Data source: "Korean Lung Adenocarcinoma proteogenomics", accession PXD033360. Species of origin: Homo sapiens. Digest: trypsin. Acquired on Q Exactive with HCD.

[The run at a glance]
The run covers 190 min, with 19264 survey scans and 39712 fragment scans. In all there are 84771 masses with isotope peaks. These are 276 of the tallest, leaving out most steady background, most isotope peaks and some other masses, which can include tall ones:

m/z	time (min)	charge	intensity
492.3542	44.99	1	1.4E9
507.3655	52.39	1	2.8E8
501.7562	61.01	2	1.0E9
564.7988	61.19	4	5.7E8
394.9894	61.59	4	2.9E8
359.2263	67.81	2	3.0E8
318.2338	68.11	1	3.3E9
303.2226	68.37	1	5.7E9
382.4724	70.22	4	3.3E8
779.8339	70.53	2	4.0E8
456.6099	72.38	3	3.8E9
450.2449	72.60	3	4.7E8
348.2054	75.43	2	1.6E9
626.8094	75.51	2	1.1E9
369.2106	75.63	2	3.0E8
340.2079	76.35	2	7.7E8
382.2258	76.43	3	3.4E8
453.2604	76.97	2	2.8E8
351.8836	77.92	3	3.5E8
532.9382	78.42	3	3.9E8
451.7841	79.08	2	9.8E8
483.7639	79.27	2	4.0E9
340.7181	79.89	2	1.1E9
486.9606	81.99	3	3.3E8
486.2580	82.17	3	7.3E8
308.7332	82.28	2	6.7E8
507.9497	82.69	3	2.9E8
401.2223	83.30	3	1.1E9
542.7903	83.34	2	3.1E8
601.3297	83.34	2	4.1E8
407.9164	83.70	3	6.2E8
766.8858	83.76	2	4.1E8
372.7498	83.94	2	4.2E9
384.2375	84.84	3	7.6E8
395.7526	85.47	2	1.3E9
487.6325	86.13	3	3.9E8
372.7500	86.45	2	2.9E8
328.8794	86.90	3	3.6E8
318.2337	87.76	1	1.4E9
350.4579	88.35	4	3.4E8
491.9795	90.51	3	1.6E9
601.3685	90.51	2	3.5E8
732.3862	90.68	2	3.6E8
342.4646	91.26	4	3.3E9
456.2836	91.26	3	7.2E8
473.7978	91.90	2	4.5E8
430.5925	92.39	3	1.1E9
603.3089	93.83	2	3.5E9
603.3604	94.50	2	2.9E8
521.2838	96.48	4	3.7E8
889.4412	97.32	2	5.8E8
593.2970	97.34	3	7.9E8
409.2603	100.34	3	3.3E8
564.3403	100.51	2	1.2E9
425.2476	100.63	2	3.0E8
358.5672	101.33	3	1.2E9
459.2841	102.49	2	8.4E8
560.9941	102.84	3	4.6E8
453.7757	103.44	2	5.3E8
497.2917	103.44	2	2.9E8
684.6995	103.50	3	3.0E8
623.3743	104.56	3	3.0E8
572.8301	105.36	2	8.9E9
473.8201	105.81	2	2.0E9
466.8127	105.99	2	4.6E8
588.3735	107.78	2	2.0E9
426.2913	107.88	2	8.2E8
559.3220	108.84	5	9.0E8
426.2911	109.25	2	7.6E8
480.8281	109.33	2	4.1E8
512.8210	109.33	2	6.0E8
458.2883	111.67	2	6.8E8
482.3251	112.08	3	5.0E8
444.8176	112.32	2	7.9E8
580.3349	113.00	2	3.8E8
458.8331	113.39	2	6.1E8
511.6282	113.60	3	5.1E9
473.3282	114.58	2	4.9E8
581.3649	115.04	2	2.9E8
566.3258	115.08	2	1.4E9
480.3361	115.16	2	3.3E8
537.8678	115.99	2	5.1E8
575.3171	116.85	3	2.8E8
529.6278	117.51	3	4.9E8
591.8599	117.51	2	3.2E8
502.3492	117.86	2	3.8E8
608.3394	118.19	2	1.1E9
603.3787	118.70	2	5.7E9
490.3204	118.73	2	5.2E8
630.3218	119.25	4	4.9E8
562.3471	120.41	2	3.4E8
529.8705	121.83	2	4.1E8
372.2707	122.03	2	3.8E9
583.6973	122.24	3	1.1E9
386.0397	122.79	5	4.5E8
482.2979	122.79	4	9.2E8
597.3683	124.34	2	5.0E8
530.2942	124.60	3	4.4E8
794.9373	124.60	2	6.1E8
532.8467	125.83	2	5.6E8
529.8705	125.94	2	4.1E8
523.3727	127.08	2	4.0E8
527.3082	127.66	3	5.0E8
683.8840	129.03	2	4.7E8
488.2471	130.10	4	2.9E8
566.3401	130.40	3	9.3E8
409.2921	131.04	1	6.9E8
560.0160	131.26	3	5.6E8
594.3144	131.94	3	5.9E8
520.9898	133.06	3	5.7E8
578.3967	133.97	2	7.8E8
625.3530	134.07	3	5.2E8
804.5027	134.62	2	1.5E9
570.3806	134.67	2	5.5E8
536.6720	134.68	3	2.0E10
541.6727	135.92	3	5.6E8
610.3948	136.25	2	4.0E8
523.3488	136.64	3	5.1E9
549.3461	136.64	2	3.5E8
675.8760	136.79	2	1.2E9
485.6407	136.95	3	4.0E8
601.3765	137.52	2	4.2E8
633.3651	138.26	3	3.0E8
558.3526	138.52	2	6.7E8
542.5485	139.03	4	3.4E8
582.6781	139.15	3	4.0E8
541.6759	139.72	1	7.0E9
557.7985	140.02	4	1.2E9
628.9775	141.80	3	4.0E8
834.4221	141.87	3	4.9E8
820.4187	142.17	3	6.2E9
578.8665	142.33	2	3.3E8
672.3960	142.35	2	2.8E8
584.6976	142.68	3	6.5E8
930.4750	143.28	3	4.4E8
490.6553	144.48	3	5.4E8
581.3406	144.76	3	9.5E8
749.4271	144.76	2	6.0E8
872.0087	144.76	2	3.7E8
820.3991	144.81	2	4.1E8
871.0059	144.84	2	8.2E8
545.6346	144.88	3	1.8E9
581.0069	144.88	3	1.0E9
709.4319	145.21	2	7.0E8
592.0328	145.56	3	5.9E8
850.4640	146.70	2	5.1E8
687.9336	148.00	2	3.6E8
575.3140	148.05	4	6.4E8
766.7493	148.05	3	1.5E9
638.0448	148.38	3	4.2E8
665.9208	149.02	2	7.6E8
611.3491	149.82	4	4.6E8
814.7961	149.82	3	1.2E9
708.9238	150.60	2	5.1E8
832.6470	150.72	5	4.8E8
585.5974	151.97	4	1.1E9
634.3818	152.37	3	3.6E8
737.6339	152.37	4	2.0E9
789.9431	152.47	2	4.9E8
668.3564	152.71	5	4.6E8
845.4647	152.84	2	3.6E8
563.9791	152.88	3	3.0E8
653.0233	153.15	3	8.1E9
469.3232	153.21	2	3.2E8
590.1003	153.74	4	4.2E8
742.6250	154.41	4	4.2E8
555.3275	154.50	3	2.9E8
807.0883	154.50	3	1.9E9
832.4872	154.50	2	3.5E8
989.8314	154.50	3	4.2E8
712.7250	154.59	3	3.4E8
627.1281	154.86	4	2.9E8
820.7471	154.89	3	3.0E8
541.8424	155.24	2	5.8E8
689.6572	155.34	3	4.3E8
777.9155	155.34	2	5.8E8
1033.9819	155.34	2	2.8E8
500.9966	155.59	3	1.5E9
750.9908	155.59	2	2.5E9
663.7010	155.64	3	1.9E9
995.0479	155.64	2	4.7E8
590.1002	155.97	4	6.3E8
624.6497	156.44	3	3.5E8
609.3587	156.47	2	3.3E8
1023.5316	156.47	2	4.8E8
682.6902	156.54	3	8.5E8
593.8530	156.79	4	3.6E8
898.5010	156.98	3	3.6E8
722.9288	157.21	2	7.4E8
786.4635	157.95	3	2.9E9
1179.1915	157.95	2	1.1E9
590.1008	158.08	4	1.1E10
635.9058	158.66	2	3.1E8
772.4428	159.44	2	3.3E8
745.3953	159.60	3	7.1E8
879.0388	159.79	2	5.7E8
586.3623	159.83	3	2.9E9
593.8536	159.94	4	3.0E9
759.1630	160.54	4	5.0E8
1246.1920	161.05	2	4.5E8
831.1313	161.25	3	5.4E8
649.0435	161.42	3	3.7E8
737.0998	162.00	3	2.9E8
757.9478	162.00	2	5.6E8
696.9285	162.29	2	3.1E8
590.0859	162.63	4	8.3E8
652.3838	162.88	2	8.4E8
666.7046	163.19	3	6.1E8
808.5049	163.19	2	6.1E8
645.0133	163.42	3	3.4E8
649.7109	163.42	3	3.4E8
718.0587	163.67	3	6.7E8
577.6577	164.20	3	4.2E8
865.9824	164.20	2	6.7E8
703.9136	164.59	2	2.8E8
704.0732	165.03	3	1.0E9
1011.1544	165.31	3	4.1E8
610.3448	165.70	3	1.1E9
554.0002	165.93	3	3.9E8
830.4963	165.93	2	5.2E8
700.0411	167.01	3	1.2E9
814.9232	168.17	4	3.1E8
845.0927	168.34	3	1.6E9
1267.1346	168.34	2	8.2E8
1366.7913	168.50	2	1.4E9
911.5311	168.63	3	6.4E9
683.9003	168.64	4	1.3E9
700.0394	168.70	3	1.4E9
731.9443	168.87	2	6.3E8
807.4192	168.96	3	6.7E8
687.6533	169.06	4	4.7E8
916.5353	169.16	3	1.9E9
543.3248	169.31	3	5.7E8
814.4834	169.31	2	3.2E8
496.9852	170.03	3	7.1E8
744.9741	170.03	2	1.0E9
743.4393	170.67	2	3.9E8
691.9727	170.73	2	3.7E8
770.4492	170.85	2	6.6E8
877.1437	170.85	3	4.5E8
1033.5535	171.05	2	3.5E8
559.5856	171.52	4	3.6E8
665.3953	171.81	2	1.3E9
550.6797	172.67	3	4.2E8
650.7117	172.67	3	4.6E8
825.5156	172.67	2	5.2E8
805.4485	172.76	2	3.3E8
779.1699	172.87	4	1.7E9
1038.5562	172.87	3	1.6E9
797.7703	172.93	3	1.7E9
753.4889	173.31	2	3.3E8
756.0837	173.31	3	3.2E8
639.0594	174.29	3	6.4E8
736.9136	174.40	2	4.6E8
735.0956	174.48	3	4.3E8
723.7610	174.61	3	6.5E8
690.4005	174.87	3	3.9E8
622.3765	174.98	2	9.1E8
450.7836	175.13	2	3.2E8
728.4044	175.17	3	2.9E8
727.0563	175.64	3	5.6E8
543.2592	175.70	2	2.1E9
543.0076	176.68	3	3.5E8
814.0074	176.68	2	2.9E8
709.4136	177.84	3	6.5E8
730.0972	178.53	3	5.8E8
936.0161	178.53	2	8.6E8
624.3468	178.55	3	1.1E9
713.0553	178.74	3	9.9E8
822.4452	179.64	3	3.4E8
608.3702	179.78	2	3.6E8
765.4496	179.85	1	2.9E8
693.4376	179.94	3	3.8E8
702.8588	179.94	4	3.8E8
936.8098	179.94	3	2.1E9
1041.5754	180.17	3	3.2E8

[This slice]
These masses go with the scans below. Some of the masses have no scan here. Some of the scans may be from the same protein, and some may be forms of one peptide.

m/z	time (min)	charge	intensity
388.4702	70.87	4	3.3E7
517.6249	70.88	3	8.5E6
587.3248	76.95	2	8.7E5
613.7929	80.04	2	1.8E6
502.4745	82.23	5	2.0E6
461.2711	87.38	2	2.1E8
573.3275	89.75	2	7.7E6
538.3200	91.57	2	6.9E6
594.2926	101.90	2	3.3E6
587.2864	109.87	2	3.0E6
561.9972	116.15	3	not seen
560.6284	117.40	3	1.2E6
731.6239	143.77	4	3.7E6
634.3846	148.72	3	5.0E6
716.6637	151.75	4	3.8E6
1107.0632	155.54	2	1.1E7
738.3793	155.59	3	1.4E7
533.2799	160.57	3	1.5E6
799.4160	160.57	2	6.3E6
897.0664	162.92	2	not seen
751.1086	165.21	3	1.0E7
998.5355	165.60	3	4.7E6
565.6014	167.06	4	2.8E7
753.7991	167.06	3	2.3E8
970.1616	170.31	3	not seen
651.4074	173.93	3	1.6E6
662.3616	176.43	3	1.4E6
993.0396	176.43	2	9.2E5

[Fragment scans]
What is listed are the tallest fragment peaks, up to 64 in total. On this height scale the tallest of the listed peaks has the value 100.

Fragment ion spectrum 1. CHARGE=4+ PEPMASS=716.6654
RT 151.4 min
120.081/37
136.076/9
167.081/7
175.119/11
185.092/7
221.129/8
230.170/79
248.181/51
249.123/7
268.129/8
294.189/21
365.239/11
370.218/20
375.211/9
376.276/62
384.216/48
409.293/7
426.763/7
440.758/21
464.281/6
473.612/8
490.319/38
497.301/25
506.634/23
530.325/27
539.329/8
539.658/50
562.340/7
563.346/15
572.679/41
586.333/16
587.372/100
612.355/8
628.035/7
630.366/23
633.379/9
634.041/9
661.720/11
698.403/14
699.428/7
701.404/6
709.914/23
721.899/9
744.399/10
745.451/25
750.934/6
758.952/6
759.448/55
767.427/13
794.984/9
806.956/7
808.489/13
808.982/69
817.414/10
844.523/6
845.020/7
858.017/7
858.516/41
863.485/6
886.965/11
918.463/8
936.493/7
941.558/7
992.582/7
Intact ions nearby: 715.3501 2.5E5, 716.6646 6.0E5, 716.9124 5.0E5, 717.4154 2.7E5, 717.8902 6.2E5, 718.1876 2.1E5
First choice: [TMT6plex]-FK[TMT6plex]LPPGEYILVPSTFEPNK[TMT6plex], probability 90%
Protein: Calpain-2 catalytic subunit (CAPN2, P17655)
Marked peaks:
- 120.081: Imm-F
- 136.076: Imm-Y
- 230.170: cleaved tag
- 294.189: y3²⁺
- 376.276: y1
- 490.319: y2
- 587.372: y3
- 698.403: y4-H2O
- 863.485: y5
- 941.558: b13-H2O²⁺
- 992.582: b14-NH3²⁺

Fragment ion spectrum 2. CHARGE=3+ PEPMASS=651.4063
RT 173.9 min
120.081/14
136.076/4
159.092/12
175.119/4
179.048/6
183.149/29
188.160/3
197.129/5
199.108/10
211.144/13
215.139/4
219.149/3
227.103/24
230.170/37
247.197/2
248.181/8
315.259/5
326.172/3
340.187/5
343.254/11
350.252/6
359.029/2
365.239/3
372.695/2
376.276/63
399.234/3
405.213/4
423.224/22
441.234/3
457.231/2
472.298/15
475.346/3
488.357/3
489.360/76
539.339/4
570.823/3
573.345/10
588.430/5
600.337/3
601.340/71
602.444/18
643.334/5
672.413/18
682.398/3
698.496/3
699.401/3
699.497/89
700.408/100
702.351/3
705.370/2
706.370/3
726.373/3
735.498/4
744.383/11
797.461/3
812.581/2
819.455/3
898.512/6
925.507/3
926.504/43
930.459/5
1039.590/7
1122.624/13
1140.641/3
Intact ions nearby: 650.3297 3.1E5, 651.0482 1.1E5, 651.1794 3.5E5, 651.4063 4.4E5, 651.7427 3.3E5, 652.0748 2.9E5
First choice: [TMT6plex]-IEEVPELTLPIIK[TMT6plex], probability 99%
Protein: PR domain zinc finger protein 10 (PRDM10, Q9NQV6)
Marked peaks:
- 183.149: int(LP-CO)
- 197.129: int(VP)
- 199.108: int(PE-CO)
- 211.144: int(LP)
- 215.139: int(LT)
- 227.103: int(PE)
- 230.170: cleaved tag
- 315.259: a1
- 326.172: int(EVP)
- 340.187: int(PEL)
- 343.254: b1
- 350.252: y4²⁺
- 376.276: y1
- 441.234: int(PELT)
- 472.298: b2
- 489.360: y2
- 573.345: a3
- 601.340: b3
- 602.444: y3
- 672.413: a4
- 682.398: b4-H2O
- 699.497: y4
- 700.408: b4
- 797.461: b5
- 812.581: y5
- 898.512: a6
- 926.504: b6
- 1039.590: b7
- 1122.624: b8-H2O
- 1140.641: b8

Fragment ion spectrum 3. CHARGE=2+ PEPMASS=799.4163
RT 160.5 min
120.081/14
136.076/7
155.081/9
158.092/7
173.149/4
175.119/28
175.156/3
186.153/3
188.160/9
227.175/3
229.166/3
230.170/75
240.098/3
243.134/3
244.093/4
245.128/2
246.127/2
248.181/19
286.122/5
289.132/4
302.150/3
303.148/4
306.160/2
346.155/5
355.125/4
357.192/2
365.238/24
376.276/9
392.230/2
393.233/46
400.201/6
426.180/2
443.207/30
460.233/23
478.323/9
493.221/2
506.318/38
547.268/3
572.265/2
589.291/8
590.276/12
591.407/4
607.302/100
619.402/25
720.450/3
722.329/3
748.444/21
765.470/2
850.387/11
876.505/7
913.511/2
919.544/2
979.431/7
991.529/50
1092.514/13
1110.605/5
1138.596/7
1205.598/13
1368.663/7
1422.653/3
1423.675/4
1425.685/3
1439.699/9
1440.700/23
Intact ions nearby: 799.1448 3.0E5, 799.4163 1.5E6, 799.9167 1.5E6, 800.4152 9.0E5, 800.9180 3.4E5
First choice: [TMT6plex]-YLLEQDFPGMR, probability 99%
Protein: EH domain-containing protein 3 (EHD3, Q9NZN3) (or a close relative)
Marked peaks:
- 120.081: Imm-F
- 136.076: Imm-Y
- 155.081: int(PG)
- 158.092: y1-NH3
- 175.119: y1
- 227.175: int(LL)
- 230.170: cleaved tag
- 243.134: int(LE)
- 244.093: int(QD)
- 245.128: int(FP)
- 286.122: int(PGM)
- 289.132: y2-NH3
- 302.150: int(FPG)
- 306.160: y2
- 346.155: y3-NH3
- 365.238: a1
- 393.233: b1
- 443.207: y4-NH3
- 460.233: y4
- 478.323: a2
- 506.318: b2
- 590.276: y5-NH3
- 591.407: a3
- 607.302: y5
- 619.402: b3
- 720.450: a4
- 722.329: y6
- 748.444: b4
- 850.387: y7
- 876.505: b5
- 979.431: y8
- 991.529: b6
- 1092.514: y9
- 1110.605: a7
- 1138.596: b7
- 1205.598: y10

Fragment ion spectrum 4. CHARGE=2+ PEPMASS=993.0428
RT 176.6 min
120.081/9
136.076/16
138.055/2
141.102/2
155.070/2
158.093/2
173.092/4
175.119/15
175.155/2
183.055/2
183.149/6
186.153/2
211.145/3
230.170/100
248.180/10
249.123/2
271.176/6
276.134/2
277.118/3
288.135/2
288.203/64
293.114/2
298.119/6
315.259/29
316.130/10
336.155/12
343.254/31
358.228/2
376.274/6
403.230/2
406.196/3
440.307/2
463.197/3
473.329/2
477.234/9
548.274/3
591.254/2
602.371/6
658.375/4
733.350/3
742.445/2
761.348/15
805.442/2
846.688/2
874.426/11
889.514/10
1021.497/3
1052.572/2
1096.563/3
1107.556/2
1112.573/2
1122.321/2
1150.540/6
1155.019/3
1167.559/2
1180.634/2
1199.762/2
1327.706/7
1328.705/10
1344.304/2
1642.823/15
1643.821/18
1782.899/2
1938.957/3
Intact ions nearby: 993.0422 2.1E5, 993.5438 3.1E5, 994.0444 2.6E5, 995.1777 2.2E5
First choice: [TMT6plex]-IPW[Dioxidation]FQYPIIYDIR, probability 90%
Protein: Prohibitin-2 (PHB2, Q99623)
Marked peaks:
- 120.081: Imm-F
- 136.076: Imm-Y
- 158.093: y1-NH3
- 175.119: y1
- 183.149: int(PI-CO)
- 211.145: int(PI)
- 230.170: cleaved tag
- 271.176: y2-NH3
- 276.134: int(FQ)
- 288.135: int(PW[Dioxidation]-CO)
- 288.203: y2
- 315.259: a1
- 316.130: int(PW[Dioxidation])
- 343.254: b1
- 403.230: y3
- 440.307: b2
- 463.197: int(PW[Dioxidation]F)
- 591.254: int(PW[Dioxidation]FQ)
- 658.375: b3
- 805.442: b4
- 889.514: y7
- 1052.572: y8
- 1096.563: b6
- 1180.634: y9
- 1327.706: y10
- 1328.705: y10 M+1
- 1642.823: y12
- 1643.821: y12 M+1

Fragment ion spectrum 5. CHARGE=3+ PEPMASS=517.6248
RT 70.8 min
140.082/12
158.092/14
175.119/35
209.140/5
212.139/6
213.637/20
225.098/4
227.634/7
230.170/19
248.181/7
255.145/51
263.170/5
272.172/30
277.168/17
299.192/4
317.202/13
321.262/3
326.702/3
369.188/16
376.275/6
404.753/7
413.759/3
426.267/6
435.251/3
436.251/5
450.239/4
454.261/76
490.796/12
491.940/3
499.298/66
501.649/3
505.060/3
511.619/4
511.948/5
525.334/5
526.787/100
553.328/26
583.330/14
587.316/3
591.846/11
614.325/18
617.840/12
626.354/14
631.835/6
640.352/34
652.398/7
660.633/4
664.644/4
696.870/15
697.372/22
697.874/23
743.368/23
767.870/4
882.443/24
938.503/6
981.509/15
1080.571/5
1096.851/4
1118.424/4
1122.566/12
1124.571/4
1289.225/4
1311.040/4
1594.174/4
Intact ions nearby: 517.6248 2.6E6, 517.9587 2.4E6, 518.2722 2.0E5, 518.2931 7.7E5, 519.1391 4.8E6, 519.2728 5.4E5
First choice: [TMT6plex]-SHVVREDLNPR, probability 99%
Protein: Extended synaptotagmin-1 (ESYT1, Q9BSJ8)
Marked peaks:
- 158.092: y1-NH3
- 175.119: y1
- 227.634: b2²⁺
- 230.170: cleaved tag
- 255.145: y2-NH3
- 272.172: y2
- 277.168: b3²⁺
- 317.202: b1
- 326.702: b4²⁺
- 369.188: y3-NH3
- 404.753: b5²⁺
- 426.267: a2
- 436.251: b2-H2O
- 450.239: y7²⁺
- 454.261: b2
- 499.298: y4
- 511.619: prec-H2O³⁺
- 511.948: prec-NH3³⁺
- 525.334: a3
- 526.787: b7²⁺
- 553.328: b3
- 583.330: b8²⁺
- 614.325: y5
- 617.840: y10²⁺
- 631.835: b9-NH3²⁺
- 640.352: b9²⁺
- 652.398: b4
- 743.368: y6
- 882.443: y7-NH3
- 981.509: y8-NH3
- 1080.571: y9-NH3

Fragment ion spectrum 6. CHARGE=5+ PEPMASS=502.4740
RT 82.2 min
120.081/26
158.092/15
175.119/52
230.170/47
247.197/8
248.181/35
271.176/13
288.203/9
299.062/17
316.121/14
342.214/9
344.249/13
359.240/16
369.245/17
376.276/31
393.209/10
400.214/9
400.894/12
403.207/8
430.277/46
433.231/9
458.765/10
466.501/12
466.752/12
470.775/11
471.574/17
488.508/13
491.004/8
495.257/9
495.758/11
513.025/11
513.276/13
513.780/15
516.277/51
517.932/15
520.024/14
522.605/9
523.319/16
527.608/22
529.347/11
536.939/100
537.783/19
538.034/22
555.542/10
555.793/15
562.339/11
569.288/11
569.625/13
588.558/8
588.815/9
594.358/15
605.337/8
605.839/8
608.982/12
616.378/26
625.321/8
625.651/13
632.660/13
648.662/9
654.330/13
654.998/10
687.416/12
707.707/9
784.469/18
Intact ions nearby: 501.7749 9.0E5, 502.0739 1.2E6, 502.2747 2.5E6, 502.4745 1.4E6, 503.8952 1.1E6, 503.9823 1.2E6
First choice: [TMT6plex]-RPGAAASGERDDRGPPASVAALR selected as M+2, probability 99%
Protein: Breakpoint cluster region protein (BCR, P11274)
Marked peaks:
- 158.092: y1-NH3
- 175.119: y1
- 230.170: cleaved tag
- 271.176: y2-NH3
- 288.203: y2
- 342.214: y3-NH3
- 359.240: y3
- 430.277: y4
- 433.231: b11³⁺
- 471.574: b12³⁺
- 513.780: b9²⁺
- 523.319: b3-NH3
- 529.347: y5
- 594.358: b4-NH3
- 605.337: y12²⁺
- 605.839: y12²⁺ M+1
- 608.982: y18³⁺
- 616.378: y6
- 632.660: y19³⁺
- 687.416: y7
- 784.469: y8

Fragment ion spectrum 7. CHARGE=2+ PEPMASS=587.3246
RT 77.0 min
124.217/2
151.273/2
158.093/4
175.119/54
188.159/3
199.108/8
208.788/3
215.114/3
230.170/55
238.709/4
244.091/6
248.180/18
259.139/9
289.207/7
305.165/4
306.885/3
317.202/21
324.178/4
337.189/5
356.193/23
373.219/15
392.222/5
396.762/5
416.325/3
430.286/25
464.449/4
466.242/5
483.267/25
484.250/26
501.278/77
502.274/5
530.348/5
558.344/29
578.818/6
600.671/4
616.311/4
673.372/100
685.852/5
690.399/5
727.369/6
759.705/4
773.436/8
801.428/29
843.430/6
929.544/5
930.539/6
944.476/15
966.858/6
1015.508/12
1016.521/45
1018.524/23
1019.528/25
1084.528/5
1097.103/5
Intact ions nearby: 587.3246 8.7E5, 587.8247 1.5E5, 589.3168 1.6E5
First choice: [TMT6plex]-SLQDQPTR, probability 99%
Protein: Misshapen-like kinase 1 (MINK1, Q8N4C8)
Marked peaks:
- 158.093: y1-NH3
- 175.119: y1
- 199.108: int(PT)
- 230.170: cleaved tag
- 244.091: int(QD)
- 259.139: y2-NH3
- 289.207: a1
- 317.202: b1
- 356.193: y3-NH3
- 373.219: y3
- 430.286: b2
- 483.267: y4-H2O
- 484.250: y4-NH3
- 501.278: y4
- 530.348: a3
- 558.344: b3
- 673.372: b4
- 773.436: a5
- 801.428: b5

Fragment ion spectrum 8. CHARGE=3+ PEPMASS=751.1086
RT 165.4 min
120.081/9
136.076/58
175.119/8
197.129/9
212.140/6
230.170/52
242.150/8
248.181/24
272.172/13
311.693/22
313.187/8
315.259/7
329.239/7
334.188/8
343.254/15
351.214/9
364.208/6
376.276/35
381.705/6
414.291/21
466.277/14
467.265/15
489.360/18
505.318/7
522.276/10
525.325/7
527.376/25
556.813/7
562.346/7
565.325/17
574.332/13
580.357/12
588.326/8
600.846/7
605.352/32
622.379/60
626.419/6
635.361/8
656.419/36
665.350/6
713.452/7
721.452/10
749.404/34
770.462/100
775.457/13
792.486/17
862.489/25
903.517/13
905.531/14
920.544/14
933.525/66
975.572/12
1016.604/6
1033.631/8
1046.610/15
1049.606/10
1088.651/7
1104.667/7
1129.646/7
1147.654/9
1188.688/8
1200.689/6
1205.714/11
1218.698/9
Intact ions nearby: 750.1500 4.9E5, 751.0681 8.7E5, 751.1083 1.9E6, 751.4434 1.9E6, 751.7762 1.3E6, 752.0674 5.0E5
First choice: [TMT6plex]-LALENYITALQAVPPRPR, probability 99%
Protein: Amyloid-beta precursor protein (APP, P05067)
Marked peaks:
- 136.076: Imm-Y
- 175.119: y1
- 197.129: int(VP)
- 230.170: cleaved tag
- 242.150: int(LQ)
- 272.172: y2
- 311.693: y5²⁺
- 313.187: int(ALQ)
- 315.259: a1
- 343.254: b1
- 351.214: int(PPR)
- 414.291: b2
- 525.325: y4
- 527.376: b3
- 605.352: y5-NH3
- 622.379: y5
- 656.419: b4
- 721.452: y6
- 770.462: b5
- 775.457: y7-NH3
- 792.486: y7
- 903.517: y8-NH3
- 905.531: a6
- 920.544: y8
- 933.525: b6
- 1016.604: y9-NH3
- 1033.631: y9
- 1046.610: b7
- 1104.667: y10
- 1129.646: b8-H2O
- 1147.654: b8
- 1188.688: y11-NH3
- 1200.689: b9-H2O
- 1205.714: y11
- 1218.698: b9

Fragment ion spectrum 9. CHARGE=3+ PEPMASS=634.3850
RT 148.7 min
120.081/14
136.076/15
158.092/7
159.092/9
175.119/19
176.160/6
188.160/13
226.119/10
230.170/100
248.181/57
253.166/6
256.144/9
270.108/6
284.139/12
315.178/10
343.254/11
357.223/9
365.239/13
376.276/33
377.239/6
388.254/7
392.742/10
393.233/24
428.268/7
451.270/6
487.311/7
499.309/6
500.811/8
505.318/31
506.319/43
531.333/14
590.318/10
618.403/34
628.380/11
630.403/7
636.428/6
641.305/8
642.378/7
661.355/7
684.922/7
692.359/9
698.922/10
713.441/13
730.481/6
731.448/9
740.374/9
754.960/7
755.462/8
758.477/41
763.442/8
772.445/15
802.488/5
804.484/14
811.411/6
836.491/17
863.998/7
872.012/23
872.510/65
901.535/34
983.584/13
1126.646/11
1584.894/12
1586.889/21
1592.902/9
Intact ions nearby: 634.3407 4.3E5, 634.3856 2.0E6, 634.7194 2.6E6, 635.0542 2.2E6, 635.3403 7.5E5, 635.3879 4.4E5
First choice: [TMT6plex]-YLIRPQPWLEK[TMT6plex], probability 99%
Protein: Alpha-(1,6)-fucosyltransferase (FUT8, Q9BYC5)
Marked peaks:
- 136.076: Imm-Y
- 159.092: Imm-W
- 226.119: int(PQ)
- 230.170: cleaved tag
- 253.166: y2²⁺
- 256.144: int(PW-CO)
- 284.139: int(PW)
- 365.239: a1
- 376.276: y1
- 388.254: b4²⁺
- 393.233: b1
- 428.268: b5-NH3²⁺
- 451.270: y5²⁺
- 487.311: y2-H2O
- 500.811: b6²⁺
- 505.318: y2
- 506.319: b2
- 618.403: y3
- 628.380: prec-H2O³⁺
- 642.378: b8²⁺
- 698.922: b9²⁺
- 754.960: y10²⁺
- 755.462: y10²⁺ M+1
- 758.477: b4-NH3
- 763.442: b10²⁺
- 804.484: y4
- 901.535: y5
- 983.584: b6-NH3
- 1126.646: y7

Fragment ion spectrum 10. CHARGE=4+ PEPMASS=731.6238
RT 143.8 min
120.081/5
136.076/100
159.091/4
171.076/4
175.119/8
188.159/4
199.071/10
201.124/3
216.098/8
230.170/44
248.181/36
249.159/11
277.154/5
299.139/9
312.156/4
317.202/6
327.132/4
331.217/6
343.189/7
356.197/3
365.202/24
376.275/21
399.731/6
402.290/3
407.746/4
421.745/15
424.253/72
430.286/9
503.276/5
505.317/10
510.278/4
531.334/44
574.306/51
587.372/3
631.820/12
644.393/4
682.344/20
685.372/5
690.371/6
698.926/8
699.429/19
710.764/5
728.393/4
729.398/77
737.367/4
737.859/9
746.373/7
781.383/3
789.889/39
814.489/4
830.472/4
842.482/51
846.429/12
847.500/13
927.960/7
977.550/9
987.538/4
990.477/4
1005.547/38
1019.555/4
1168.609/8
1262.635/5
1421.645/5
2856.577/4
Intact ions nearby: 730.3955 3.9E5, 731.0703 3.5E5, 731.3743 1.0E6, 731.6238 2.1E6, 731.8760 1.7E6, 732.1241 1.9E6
First choice: [TMT6plex]-SIM[Oxidation]TDLYYLSQTDGAGDWREK[TMT6plex], probability 90%
Protein: Alpha-(1,6)-fucosyltransferase (FUT8, Q9BYC5)
Marked peaks:
- 136.076: Imm-Y
- 159.091: Imm-W
- 201.124: int(LS)
- 216.098: int(SQ)
- 230.170: cleaved tag
- 249.159: int(LY-CO)
- 277.154: int(LY)
- 299.139: int(YY-CO)
- 317.202: b1
- 327.132: int(YY)
- 331.217: y3²⁺
- 343.189: int(WR)
- 376.275: y1
- 402.290: a2
- 424.253: y4²⁺
- 430.286: b2
- 505.317: y2
- 510.278: y6²⁺
- 574.306: y8²⁺
- 631.820: y9²⁺
- 644.393: y3-NH3
- 682.344: y10²⁺
- 729.398: b5-CH4SO
- 737.367: y11-H2O²⁺
- 737.859: y11-NH3²⁺
- 746.373: y11²⁺
- 781.383: y12-NH3²⁺
- 789.889: y12²⁺
- 830.472: y4-NH3
- 842.482: b6-CH4SO
- 846.429: y13²⁺
- 847.500: y4
- 927.960: y14²⁺
- 1005.547: b7-CH4SO
- 1019.555: y6
- 1168.609: b8-CH4SO
- 1262.635: y9

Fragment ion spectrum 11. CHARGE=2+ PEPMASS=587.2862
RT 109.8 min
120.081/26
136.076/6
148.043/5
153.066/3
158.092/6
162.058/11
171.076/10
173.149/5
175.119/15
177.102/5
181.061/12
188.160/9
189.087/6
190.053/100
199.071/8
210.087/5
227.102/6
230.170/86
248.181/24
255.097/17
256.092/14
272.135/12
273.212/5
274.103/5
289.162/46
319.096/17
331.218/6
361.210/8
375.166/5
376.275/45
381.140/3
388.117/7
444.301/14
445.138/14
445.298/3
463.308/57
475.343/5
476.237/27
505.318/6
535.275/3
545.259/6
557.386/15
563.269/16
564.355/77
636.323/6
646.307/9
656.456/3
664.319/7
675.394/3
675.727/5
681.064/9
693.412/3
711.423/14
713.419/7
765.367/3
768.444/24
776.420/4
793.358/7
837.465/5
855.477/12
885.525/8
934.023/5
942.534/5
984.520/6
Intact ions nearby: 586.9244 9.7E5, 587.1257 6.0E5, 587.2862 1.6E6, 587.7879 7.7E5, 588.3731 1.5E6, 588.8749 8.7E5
First choice: [Acetyl]-M[Oxidation]ESGFTSK[TMT6plex], probability 99%
Protein: Nicotinamide N-methyltransferase (NNMT, P40261)
Marked peaks:
- 120.081: Imm-F
- 162.058: a1
- 171.076: int(TS-H2O)
- 189.087: int(TS)
- 190.053: b1
- 230.170: cleaved tag
- 255.097: b2-CH4SO
- 256.092: int(ESG-H2O)
- 274.103: int(ESG)
- 319.096: b2
- 376.275: y1
- 388.117: b3-H2O
- 445.138: b4-H2O
- 445.298: y2-H2O
- 463.308: y2
- 564.355: y3
- 693.412: y4-H2O
- 711.423: y4
- 768.444: y5
- 837.465: y6-H2O
- 855.477: y6
- 984.520: y7

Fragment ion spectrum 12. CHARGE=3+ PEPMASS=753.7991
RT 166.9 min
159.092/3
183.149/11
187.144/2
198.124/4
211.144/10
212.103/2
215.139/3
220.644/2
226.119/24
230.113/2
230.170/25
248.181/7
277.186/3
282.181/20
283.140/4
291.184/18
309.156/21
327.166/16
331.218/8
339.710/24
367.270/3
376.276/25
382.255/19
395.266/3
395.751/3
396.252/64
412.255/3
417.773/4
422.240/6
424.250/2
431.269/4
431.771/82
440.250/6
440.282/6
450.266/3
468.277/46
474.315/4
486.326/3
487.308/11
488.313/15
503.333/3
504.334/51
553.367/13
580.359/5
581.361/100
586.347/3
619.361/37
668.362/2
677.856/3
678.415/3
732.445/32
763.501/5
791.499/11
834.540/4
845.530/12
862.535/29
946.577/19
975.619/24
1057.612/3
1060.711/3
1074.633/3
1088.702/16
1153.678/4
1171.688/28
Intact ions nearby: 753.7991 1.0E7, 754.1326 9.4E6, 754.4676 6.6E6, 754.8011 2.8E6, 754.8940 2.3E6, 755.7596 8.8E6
First choice: [TMT6plex]-THLPLALLPQTLLDQK[TMT6plex], probability 99%
Protein: Sulfotransferase 1A1 (SULT1A1, P50225) (or a close relative)
Marked peaks:
- 183.149: int(LP-CO)
- 187.144: int(TL-CO)
- 198.124: int(PQ-CO)
- 211.144: int(LP)
- 212.103: int(QT-H2O)
- 215.139: int(TL)
- 226.119: int(PQ)
- 230.113: int(QT)
- 230.170: cleaved tag
- 282.181: b3-H2O²⁺
- 291.184: b3²⁺
- 309.156: int(PQT-H2O)
- 327.166: int(PQT)
- 331.218: b1
- 339.710: b4²⁺
- 376.276: y1
- 395.266: int(LPLA)
- 396.252: b5²⁺
- 431.771: b6²⁺
- 440.250: int(LPQT)
- 440.282: a2
- 450.266: b2-H2O
- 468.277: b2
- 486.326: y2-H2O
- 487.308: y2-NH3
- 488.313: b7²⁺
- 504.334: y2
- 553.367: a3
- 581.361: b3
- 586.347: y8²⁺
- 619.361: y3
- 668.362: int(PQTLLD)
- 678.415: b4
- 732.445: y4
- 763.501: a5
- 791.499: b5
- 834.540: a6
- 845.530: y5
- 862.535: b6
- 946.577: y6
- 975.619: b7
- 1057.612: y7-NH3
- 1060.711: a8
- 1074.633: y7
- 1088.702: b8
- 1153.678: y8-H2O
- 1171.688: y8

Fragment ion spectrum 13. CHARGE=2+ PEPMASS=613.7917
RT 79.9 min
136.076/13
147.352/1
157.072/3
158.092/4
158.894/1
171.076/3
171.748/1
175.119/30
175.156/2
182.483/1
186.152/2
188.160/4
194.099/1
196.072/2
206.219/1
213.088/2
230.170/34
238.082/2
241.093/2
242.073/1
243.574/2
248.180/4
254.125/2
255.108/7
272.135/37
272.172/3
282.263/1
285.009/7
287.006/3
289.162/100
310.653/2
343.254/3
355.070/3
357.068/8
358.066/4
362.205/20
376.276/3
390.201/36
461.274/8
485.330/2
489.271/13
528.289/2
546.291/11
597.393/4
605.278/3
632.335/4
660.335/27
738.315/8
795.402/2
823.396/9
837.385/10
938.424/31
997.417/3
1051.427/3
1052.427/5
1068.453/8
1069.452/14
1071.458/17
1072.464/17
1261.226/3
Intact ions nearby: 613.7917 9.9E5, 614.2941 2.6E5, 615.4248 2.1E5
First choice: [TMT6plex]-C[Carbamidomethyl]VGNYDNR, probability 99%
Protein: cAMP-dependent protein kinase type II-beta regulatory subunit (PRKAR2B, P31323)
Marked peaks:
- 136.076: Imm-Y
- 158.092: y1-NH3
- 175.119: y1
- 230.170: cleaved tag
- 272.135: y2-NH3
- 289.162: y2
- 362.205: a1
- 390.201: b1
- 461.274: a2
- 489.271: b2
- 546.291: b3
- 605.278: prec-NH3²⁺
- 632.335: a4
- 660.335: b4
- 738.315: y6
- 795.402: a5
- 823.396: b5
- 837.385: y7
- 938.424: b6

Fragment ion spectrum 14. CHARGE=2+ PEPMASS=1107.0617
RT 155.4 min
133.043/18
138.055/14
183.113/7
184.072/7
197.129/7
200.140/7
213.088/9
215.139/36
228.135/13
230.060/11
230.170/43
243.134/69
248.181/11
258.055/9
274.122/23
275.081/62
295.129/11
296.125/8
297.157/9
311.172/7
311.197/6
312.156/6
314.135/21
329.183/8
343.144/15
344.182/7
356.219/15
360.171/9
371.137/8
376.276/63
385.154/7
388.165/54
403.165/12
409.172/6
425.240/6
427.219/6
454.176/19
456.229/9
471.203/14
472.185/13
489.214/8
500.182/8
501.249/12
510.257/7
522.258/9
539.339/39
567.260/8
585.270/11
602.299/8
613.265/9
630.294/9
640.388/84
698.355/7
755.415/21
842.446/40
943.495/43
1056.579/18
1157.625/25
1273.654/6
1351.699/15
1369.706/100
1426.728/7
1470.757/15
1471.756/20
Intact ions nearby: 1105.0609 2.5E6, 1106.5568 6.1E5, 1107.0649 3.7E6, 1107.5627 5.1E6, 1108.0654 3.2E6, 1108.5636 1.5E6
First choice: LEIC[Carbamidomethyl]NLTPDTLTSDTYK[TMT6plex], probability 99%
Protein: Calpain-2 catalytic subunit (CAPN2, P17655)
Marked peaks:
- 133.043: Imm-C(cam)
- 200.140: int(NL-CO)
- 213.088: int(PD)
- 215.139: a2
- 228.135: int(NL)
- 230.170: cleaved tag
- 243.134: b2
- 274.122: int(IC[Carbamidomethyl])
- 275.081: int(C[Carbamidomethyl]N)
- 296.125: int(TPD-H2O)
- 311.172: int(NLT-H2O)
- 314.135: int(TPD)
- 329.183: int(NLT)
- 356.219: b3
- 376.276: y1
- 385.154: int(EIC[Carbamidomethyl]-H2O)
- 388.165: int(IC[Carbamidomethyl]N)
- 403.165: int(EIC[Carbamidomethyl])
- 427.219: int(LTPD)
- 489.214: int(C[Carbamidomethyl]NLT)
- 501.249: int(IC[Carbamidomethyl]NL)
- 539.339: y2
- 602.299: a5
- 613.265: b5-NH3
- 630.294: b5
- 640.388: y3
- 755.415: y4
- 842.446: y5
- 943.495: y6
- 1056.579: y7
- 1157.625: y8
- 1351.699: y10-H2O
- 1369.706: y10
- 1470.757: y11
- 1471.756: y11 M+1

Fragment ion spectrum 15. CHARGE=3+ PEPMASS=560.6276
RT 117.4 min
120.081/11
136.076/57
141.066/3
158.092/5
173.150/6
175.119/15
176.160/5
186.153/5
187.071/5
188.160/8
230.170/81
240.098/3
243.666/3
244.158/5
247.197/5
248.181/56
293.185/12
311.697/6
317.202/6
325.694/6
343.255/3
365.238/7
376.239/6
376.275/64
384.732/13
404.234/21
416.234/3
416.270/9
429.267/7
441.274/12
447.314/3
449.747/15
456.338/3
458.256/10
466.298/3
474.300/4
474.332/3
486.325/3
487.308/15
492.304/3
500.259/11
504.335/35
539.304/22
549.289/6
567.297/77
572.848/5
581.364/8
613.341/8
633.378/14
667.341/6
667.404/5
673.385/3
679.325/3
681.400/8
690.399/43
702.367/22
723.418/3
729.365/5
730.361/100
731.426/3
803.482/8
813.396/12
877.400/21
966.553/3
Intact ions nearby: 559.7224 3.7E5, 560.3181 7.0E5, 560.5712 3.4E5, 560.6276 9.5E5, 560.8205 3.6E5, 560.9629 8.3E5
First choice: [TMT6plex]-SSYYM[Oxidation]IGEQK[TMT6plex], probability 99%
Protein: Nicotinamide N-methyltransferase (NNMT, P40261)
Marked peaks:
- 136.076: Imm-Y
- 187.071: int(GE)
- 230.170: cleaved tag
- 244.158: y2-NH3²⁺
- 317.202: b1
- 376.239: a2
- 376.275: y1
- 404.234: b2
- 486.325: y2-H2O
- 487.308: y2-NH3
- 504.335: y2
- 539.304: a3
- 549.289: b3-H2O
- 567.297: b3
- 633.378: y3
- 690.399: y4
- 702.367: a4
- 730.361: b4
- 803.482: y5
- 813.396: b5-CH4SO
- 877.400: b5

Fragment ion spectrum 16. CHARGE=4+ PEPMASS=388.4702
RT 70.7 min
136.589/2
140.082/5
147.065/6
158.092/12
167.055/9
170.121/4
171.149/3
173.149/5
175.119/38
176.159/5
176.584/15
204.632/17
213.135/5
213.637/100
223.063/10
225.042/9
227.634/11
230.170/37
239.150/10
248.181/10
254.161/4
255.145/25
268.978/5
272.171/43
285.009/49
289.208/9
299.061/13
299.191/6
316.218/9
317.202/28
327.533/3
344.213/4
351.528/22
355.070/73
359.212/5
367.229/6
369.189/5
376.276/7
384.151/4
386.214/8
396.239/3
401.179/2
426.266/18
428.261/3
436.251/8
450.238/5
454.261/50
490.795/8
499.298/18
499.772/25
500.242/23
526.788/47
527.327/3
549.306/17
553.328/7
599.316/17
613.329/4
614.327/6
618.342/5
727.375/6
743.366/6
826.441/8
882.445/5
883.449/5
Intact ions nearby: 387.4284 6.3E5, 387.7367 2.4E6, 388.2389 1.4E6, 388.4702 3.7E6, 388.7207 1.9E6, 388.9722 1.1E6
Same neutral mass as scan 5, at another charge and at about the same time. Recurring here: that scan's b3, b7²⁺, y1, y2, y4, y5, y6 and y7²⁺.
First choice: [TMT6plex]-SHVVREDLNPR, probability 99%
Protein: Extended synaptotagmin-1 (ESYT1, Q9BSJ8)
Marked peaks:
- 136.589: y2²⁺
- 158.092: y1-NH3
- 175.119: y1
- 227.634: b2²⁺
- 230.170: cleaved tag
- 254.161: y2-H2O
- 255.145: y2-NH3
- 272.171: y2
- 289.208: a1
- 317.202: b1
- 351.528: b7³⁺
- 369.189: y3-NH3
- 386.214: y3
- 396.239: b5-NH3²⁺
- 401.179: int(RED)
- 426.266: a2
- 436.251: b2-H2O
- 450.238: y7²⁺
- 454.261: b2
- 499.298: y4
- 499.772: y8²⁺
- 500.242: int(VRED)
- 526.788: b7²⁺
- 549.306: y9²⁺
- 553.328: b3
- 614.327: y5
- 743.366: y6
- 882.445: y7-NH3
- 883.449: y7-NH3 M+1

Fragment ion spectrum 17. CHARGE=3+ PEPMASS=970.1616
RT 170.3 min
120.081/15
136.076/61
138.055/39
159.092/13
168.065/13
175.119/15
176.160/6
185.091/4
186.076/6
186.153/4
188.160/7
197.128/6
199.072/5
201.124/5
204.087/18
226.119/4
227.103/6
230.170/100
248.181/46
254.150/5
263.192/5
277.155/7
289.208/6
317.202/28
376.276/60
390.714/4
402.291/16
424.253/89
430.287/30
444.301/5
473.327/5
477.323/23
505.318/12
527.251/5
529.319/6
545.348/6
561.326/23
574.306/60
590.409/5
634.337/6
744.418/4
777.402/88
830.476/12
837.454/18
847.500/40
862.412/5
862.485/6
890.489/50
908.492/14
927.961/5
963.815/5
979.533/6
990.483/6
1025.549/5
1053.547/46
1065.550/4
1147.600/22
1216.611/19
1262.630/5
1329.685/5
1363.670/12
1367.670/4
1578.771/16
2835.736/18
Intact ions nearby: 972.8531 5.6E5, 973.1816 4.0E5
First choice: [TMT6plex]-SIMTDLYYLSQTDGAGDWREK[TMT6plex] selected as M+1, probability 99%
Protein: Alpha-(1,6)-fucosyltransferase (FUT8, Q9BYC5)
Marked peaks:
- 136.076: Imm-Y
- 159.092: Imm-W
- 201.124: int(LS)
- 230.170: cleaved tag
- 277.155: int(LY)
- 289.208: a1
- 317.202: b1
- 376.276: y1
- 402.291: a2
- 424.253: y4²⁺
- 430.287: b2
- 505.318: y2
- 527.251: int(YYLS)
- 561.326: b3
- 574.306: y8²⁺
- 777.402: b5
- 830.476: y4-NH3
- 847.500: y4
- 862.485: a6
- 890.489: b6
- 927.961: y14²⁺
- 963.815: prec-H2O³⁺
- 1025.549: a7
- 1053.547: b7
- 1147.600: y8
- 1216.611: b8
- 1262.630: y9
- 1329.685: b9
- 1363.670: y10
- 1578.771: y12

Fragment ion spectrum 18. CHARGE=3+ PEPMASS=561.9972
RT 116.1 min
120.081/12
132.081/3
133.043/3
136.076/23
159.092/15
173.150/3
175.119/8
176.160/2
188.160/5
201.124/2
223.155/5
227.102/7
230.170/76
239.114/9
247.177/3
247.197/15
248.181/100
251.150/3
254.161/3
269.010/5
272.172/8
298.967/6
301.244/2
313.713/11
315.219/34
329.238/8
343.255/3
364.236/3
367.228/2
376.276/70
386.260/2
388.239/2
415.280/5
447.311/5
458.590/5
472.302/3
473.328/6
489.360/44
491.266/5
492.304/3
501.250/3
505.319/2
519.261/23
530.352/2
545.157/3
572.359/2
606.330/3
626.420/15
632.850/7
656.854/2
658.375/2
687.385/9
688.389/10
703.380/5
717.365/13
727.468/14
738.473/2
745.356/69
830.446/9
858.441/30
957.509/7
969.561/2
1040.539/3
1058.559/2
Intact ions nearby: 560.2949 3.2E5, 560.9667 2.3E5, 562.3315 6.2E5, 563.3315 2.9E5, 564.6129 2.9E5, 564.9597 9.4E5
First choice: [TMT6plex]-SQRPC[Carbamidomethyl]VTHIK[TMT6plex], probability 95%
Protein: Krueppel-like factor 5 (KLF5, Q13887)
Marked peaks:
- 133.043: Imm-C(cam)
- 230.170: cleaved tag
- 313.713: y3²⁺
- 364.236: y4²⁺
- 376.276: y1
- 489.360: y2
- 626.420: y3
- 727.468: y4
- 830.446: a5
- 858.441: b5
- 957.509: b6
- 1040.539: b7-H2O
- 1058.559: b7

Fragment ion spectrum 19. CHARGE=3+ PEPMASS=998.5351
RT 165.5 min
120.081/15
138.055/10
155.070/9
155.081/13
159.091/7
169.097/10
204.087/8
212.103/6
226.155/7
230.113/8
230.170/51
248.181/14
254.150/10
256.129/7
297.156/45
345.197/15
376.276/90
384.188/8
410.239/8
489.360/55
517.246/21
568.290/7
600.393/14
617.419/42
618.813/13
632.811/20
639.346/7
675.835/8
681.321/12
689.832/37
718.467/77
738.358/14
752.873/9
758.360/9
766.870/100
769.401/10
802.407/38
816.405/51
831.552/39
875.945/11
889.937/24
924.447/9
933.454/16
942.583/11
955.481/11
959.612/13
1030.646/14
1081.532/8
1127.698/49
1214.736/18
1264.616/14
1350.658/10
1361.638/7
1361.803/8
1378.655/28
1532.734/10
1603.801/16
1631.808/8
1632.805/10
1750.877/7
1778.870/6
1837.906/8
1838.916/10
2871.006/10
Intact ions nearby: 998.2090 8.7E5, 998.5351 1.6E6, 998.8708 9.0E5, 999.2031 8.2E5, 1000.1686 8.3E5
First choice: [TMT6plex]-DGDRLWYENPGVFSPAQLTQIK[TMT6plex] selected as M+1, probability 99%
Protein: Peroxidasin homolog (PXDN, Q92626)
Marked peaks:
- 120.081: Imm-F
- 155.081: int(PG)
- 159.091: Imm-W
- 169.097: int(PA)
- 212.103: int(NP)
- 230.113: int(TQ)
- 230.170: cleaved tag
- 254.150: int(PGV)
- 256.129: int(SPA)
- 297.156: int(PAQ)
- 345.197: b1
- 376.276: y1
- 384.188: int(SPAQ)
- 410.239: int(PAQL)
- 489.360: y2
- 517.246: b3
- 568.290: b7²⁺
- 600.393: y3-NH3
- 617.419: y3
- 632.811: b8²⁺
- 639.346: int(PAQLTQ)
- 681.321: b9-NH3²⁺
- 689.832: b9²⁺
- 718.467: y4
- 738.358: b10²⁺
- 758.360: b11-NH3²⁺
- 766.870: b11²⁺
- 769.401: b5-NH3
- 816.405: b12²⁺
- 831.552: y5
- 889.937: b13²⁺
- 924.447: b14-H2O²⁺
- 933.454: b14²⁺
- 942.583: y6-NH3
- 955.481: b6-NH3
- 959.612: y6
- 1030.646: y7
- 1081.532: b17²⁺
- 1127.698: y8
- 1214.736: y9
- 1264.616: b8
- 1350.658: a9
- 1361.638: b9-NH3
- 1361.803: y10
- 1378.655: b9
- 1532.734: b11
- 1603.801: a12
- 1631.808: b12
- 1632.805: b12 M+1
- 1750.877: a13
- 1778.870: b13

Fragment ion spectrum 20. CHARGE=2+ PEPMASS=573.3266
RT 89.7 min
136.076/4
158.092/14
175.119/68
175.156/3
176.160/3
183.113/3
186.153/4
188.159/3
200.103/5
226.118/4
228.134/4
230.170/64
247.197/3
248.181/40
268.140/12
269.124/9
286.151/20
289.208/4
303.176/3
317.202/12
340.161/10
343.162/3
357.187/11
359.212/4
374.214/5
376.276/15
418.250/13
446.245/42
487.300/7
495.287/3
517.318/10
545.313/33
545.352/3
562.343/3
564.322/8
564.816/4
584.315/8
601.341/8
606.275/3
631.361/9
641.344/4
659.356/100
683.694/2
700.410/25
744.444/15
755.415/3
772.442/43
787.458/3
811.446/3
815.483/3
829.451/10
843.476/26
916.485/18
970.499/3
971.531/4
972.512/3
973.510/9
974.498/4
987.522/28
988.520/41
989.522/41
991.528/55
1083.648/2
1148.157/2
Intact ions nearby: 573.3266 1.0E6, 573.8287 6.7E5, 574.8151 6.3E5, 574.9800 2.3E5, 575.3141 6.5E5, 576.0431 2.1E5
First choice: [TMT6plex]-SEVNLAQR, probability 99%
Protein: Nuclear cap-binding protein subunit 3 (NCBP3, Q53F19)
Marked peaks:
- 158.092: y1-NH3
- 175.119: y1
- 200.103: int(AQ)
- 228.134: int(NL)
- 230.170: cleaved tag
- 286.151: y2-NH3
- 289.208: a1
- 303.176: y2
- 317.202: b1
- 343.162: int(EVN)
- 357.187: y3-NH3
- 374.214: y3
- 418.250: a2
- 446.245: b2
- 487.300: y4
- 517.318: a3
- 545.313: b3
- 564.322: prec-H2O²⁺
- 564.816: prec-NH3²⁺
- 584.315: y5-NH3
- 601.341: y5
- 631.361: a4
- 641.344: b4-H2O
- 659.356: b4
- 700.410: y6
- 744.444: a5
- 755.415: b5-NH3
- 772.442: b5
- 811.446: y7-H2O
- 815.483: a6
- 829.451: y7
- 843.476: b6
- 971.531: b7

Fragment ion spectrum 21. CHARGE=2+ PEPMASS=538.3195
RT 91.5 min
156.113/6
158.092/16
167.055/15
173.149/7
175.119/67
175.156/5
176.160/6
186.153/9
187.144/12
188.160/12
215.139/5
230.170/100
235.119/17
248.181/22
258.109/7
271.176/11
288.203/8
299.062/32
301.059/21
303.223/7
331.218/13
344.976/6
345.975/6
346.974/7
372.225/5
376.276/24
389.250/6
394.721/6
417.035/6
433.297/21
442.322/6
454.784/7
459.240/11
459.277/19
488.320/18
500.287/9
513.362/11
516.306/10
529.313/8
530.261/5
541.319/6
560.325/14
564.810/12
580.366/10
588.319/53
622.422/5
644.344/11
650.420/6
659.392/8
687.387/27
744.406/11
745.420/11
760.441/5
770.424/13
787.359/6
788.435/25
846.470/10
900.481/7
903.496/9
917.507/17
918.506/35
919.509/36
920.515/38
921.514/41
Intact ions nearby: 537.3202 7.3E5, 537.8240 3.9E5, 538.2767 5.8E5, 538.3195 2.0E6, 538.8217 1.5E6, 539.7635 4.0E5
First choice: [TMT6plex]-TQEVTLR, probability 98%
Protein: Peroxidasin homolog (PXDN, Q92626)
Marked peaks:
- 158.092: y1-NH3
- 175.119: y1
- 230.170: cleaved tag
- 271.176: y2-NH3
- 288.203: y2
- 303.223: a1
- 331.218: b1
- 372.225: y3-NH3
- 389.250: y3
- 459.277: b2
- 488.320: y4
- 529.313: prec-H2O²⁺
- 560.325: a3
- 588.319: b3
- 659.392: a4
- 687.387: b4
- 745.420: y6
- 760.441: a5
- 770.424: b5-H2O
- 788.435: b5

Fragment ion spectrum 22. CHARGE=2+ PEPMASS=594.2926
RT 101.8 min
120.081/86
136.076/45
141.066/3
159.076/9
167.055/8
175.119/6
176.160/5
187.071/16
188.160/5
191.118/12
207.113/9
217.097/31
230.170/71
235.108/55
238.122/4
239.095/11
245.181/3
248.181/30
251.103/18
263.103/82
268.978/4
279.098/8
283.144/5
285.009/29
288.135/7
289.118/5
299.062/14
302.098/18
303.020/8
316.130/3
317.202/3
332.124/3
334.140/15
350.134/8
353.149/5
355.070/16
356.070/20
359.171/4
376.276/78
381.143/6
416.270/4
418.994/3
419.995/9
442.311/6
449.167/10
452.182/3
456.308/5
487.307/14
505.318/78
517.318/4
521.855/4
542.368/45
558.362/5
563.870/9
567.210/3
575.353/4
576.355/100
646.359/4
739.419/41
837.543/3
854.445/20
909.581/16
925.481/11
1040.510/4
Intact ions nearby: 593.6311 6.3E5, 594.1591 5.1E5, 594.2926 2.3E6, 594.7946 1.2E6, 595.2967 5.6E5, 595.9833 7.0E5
First choice: FDADYAEK[TMT6plex], probability 99%
Protein: Sulfotransferase 1A1 (SULT1A1, P50225) (or a close relative)
Marked peaks:
- 120.081: Imm-F
- 136.076: Imm-Y
- 159.076: int(DA-CO)
- 187.071: int(DA)
- 230.170: cleaved tag
- 235.108: a2
- 251.103: int(DY-CO)
- 263.103: b2
- 279.098: int(DY)
- 302.098: int(DAD)
- 316.130: b3-H2O
- 334.140: b3
- 350.134: int(ADY)
- 376.276: y1
- 449.167: b4
- 487.307: y2-H2O
- 505.318: y2
- 576.355: y3
- 739.419: y4
- 854.445: y5
- 925.481: y6
- 1040.510: y7

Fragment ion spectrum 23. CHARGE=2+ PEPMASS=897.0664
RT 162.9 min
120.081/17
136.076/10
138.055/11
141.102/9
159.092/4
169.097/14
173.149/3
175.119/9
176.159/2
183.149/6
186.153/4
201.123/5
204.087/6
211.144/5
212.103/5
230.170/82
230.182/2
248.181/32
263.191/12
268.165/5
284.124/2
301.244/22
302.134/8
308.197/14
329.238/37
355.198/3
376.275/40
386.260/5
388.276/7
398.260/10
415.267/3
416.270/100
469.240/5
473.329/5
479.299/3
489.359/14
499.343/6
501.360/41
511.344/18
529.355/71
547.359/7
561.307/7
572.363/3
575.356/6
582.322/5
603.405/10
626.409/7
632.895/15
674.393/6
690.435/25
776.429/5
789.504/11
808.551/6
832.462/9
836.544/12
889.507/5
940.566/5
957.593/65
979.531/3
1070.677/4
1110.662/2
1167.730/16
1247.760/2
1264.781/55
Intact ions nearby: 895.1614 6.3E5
First choice: [TMT6plex]-VSLPPIPAVSNIK[TMT6plex], probability 99%
Protein: Ubiquitin-associated protein 1 (UBAP1, Q9NZ09)
Marked peaks:
- 141.102: int(PA-CO)
- 169.097: int(PA)
- 183.149: int(LP-CO)
- 201.123: int(SL)
- 211.144: int(LP)
- 230.170: cleaved tag
- 268.165: int(PAV)
- 301.244: a1
- 308.197: int(LPP)
- 329.238: b1
- 355.198: int(PAVS)
- 376.275: y1
- 388.276: a2
- 398.260: b2-H2O
- 416.270: b2
- 469.240: int(PAVSN)
- 479.299: y7²⁺
- 489.359: y2
- 501.360: a3
- 511.344: b3-H2O
- 529.355: b3
- 575.356: int(PPIPAV)
- 582.322: int(PAVSNI)
- 603.405: y3
- 626.409: b4
- 632.895: y10²⁺
- 690.435: y4
- 789.504: y5
- 808.551: a6
- 836.544: b6
- 940.566: y7-NH3
- 957.593: y7
- 1070.677: y8
- 1167.730: y9
- 1247.760: y10-NH3
- 1264.781: y10

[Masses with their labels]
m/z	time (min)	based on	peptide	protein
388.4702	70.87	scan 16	[TMT6plex]-SHVVREDLNPR	ESYT1
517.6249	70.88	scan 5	[TMT6plex]-SHVVREDLNPR	ESYT1
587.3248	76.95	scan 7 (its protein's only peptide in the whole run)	[TMT6plex]-SLQDQPTR	MINK1 (rests on one peptide)
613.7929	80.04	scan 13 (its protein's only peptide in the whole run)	[TMT6plex]-C[Carbamidomethyl]VGNYDNR	PRKAR2B (rests on one peptide)
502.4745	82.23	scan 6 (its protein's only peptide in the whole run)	[TMT6plex]-RPGAAASGERDDRGPPASVAALR selected as M+2	BCR (rests on one peptide)
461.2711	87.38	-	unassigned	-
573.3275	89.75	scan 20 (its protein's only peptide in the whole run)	[TMT6plex]-SEVNLAQR	NCBP3 (rests on one peptide)
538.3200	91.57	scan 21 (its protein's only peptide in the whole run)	[TMT6plex]-TQEVTLR	PXDN (rests on one peptide)
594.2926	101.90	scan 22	FDADYAEK[TMT6plex]	SULT1A1 (or a close relative)
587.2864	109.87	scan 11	[Acetyl]-M[Oxidation]ESGFTSK[TMT6plex]	NNMT
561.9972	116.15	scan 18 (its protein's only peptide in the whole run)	[TMT6plex]-SQRPC[Carbamidomethyl]VTHIK[TMT6plex]	KLF5 (rests on one peptide)
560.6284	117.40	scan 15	[TMT6plex]-SSYYM[Oxidation]IGEQK[TMT6plex]	NNMT
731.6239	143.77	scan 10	[TMT6plex]-SIM[Oxidation]TDLYYLSQTDGAGDWREK[TMT6plex]	FUT8
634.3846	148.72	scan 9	[TMT6plex]-YLIRPQPWLEK[TMT6plex]	FUT8
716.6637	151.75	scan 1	[TMT6plex]-FK[TMT6plex]LPPGEYILVPSTFEPNK[TMT6plex]	CAPN2
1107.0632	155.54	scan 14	LEIC[Carbamidomethyl]NLTPDTLTSDTYK[TMT6plex]	CAPN2
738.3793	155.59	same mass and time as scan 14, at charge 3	LEIC[Carbamidomethyl]NLTPDTLTSDTYK[TMT6plex]	CAPN2
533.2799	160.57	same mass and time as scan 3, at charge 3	[TMT6plex]-YLLEQDFPGMR	EHD3 (or a close relative)
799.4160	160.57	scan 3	[TMT6plex]-YLLEQDFPGMR	EHD3 (or a close relative)
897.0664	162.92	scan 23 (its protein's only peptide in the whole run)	[TMT6plex]-VSLPPIPAVSNIK[TMT6plex]	UBAP1 (rests on one peptide)
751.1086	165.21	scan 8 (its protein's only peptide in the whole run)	[TMT6plex]-LALENYITALQAVPPRPR	APP (rests on one peptide)
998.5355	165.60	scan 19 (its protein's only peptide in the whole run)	[TMT6plex]-DGDRLWYENPGVFSPAQLTQIK[TMT6plex] selected as M+1	PXDN (rests on one peptide)
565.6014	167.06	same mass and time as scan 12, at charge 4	[TMT6plex]-THLPLALLPQTLLDQK[TMT6plex]	SULT1A1 (or a close relative)
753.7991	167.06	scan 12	[TMT6plex]-THLPLALLPQTLLDQK[TMT6plex]	SULT1A1 (or a close relative)
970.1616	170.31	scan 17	[TMT6plex]-SIMTDLYYLSQTDGAGDWREK[TMT6plex] selected as M+1	FUT8
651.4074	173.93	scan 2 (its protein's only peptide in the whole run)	[TMT6plex]-IEEVPELTLPIIK[TMT6plex]	PRDM10 (rests on one peptide)
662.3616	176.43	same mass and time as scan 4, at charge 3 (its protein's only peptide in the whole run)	[TMT6plex]-IPW[Dioxidation]FQYPIIYDIR	PHB2 (rests on one peptide)
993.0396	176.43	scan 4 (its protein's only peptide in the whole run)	[TMT6plex]-IPW[Dioxidation]FQYPIIYDIR	PHB2 (rests on one peptide)

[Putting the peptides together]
- Scans 1 and 14: 2 peptides of Calpain-2 catalytic subunit (CAPN2, P17655). These scans cover residues 338-354 and 475-493 of its 700 residues.
- Scans 9, 10 and 17: 2 peptides of Alpha-(1,6)-fucosyltransferase (FUT8, Q9BYC5). These scans cover residues 162-182 and 334-344 of its 575 residues.
- Scans 11 and 15: 2 peptides of Nicotinamide N-methyltransferase (NNMT, P40261). These scans cover residues 1-8 and 201-210 of its 264 residues.
- Scans 12 and 22: 2 peptides of Sulfotransferase 1A1 (SULT1A1, P50225). These scans cover residues 107-122 and 276-283 of its 295 residues. Each could also come from a close relative.
- Scans 19 and 21: 2 peptides of Peroxidasin homolog (PXDN, Q92626). These scans cover residues 328-334 and 1245-1266 of its 1479 residues.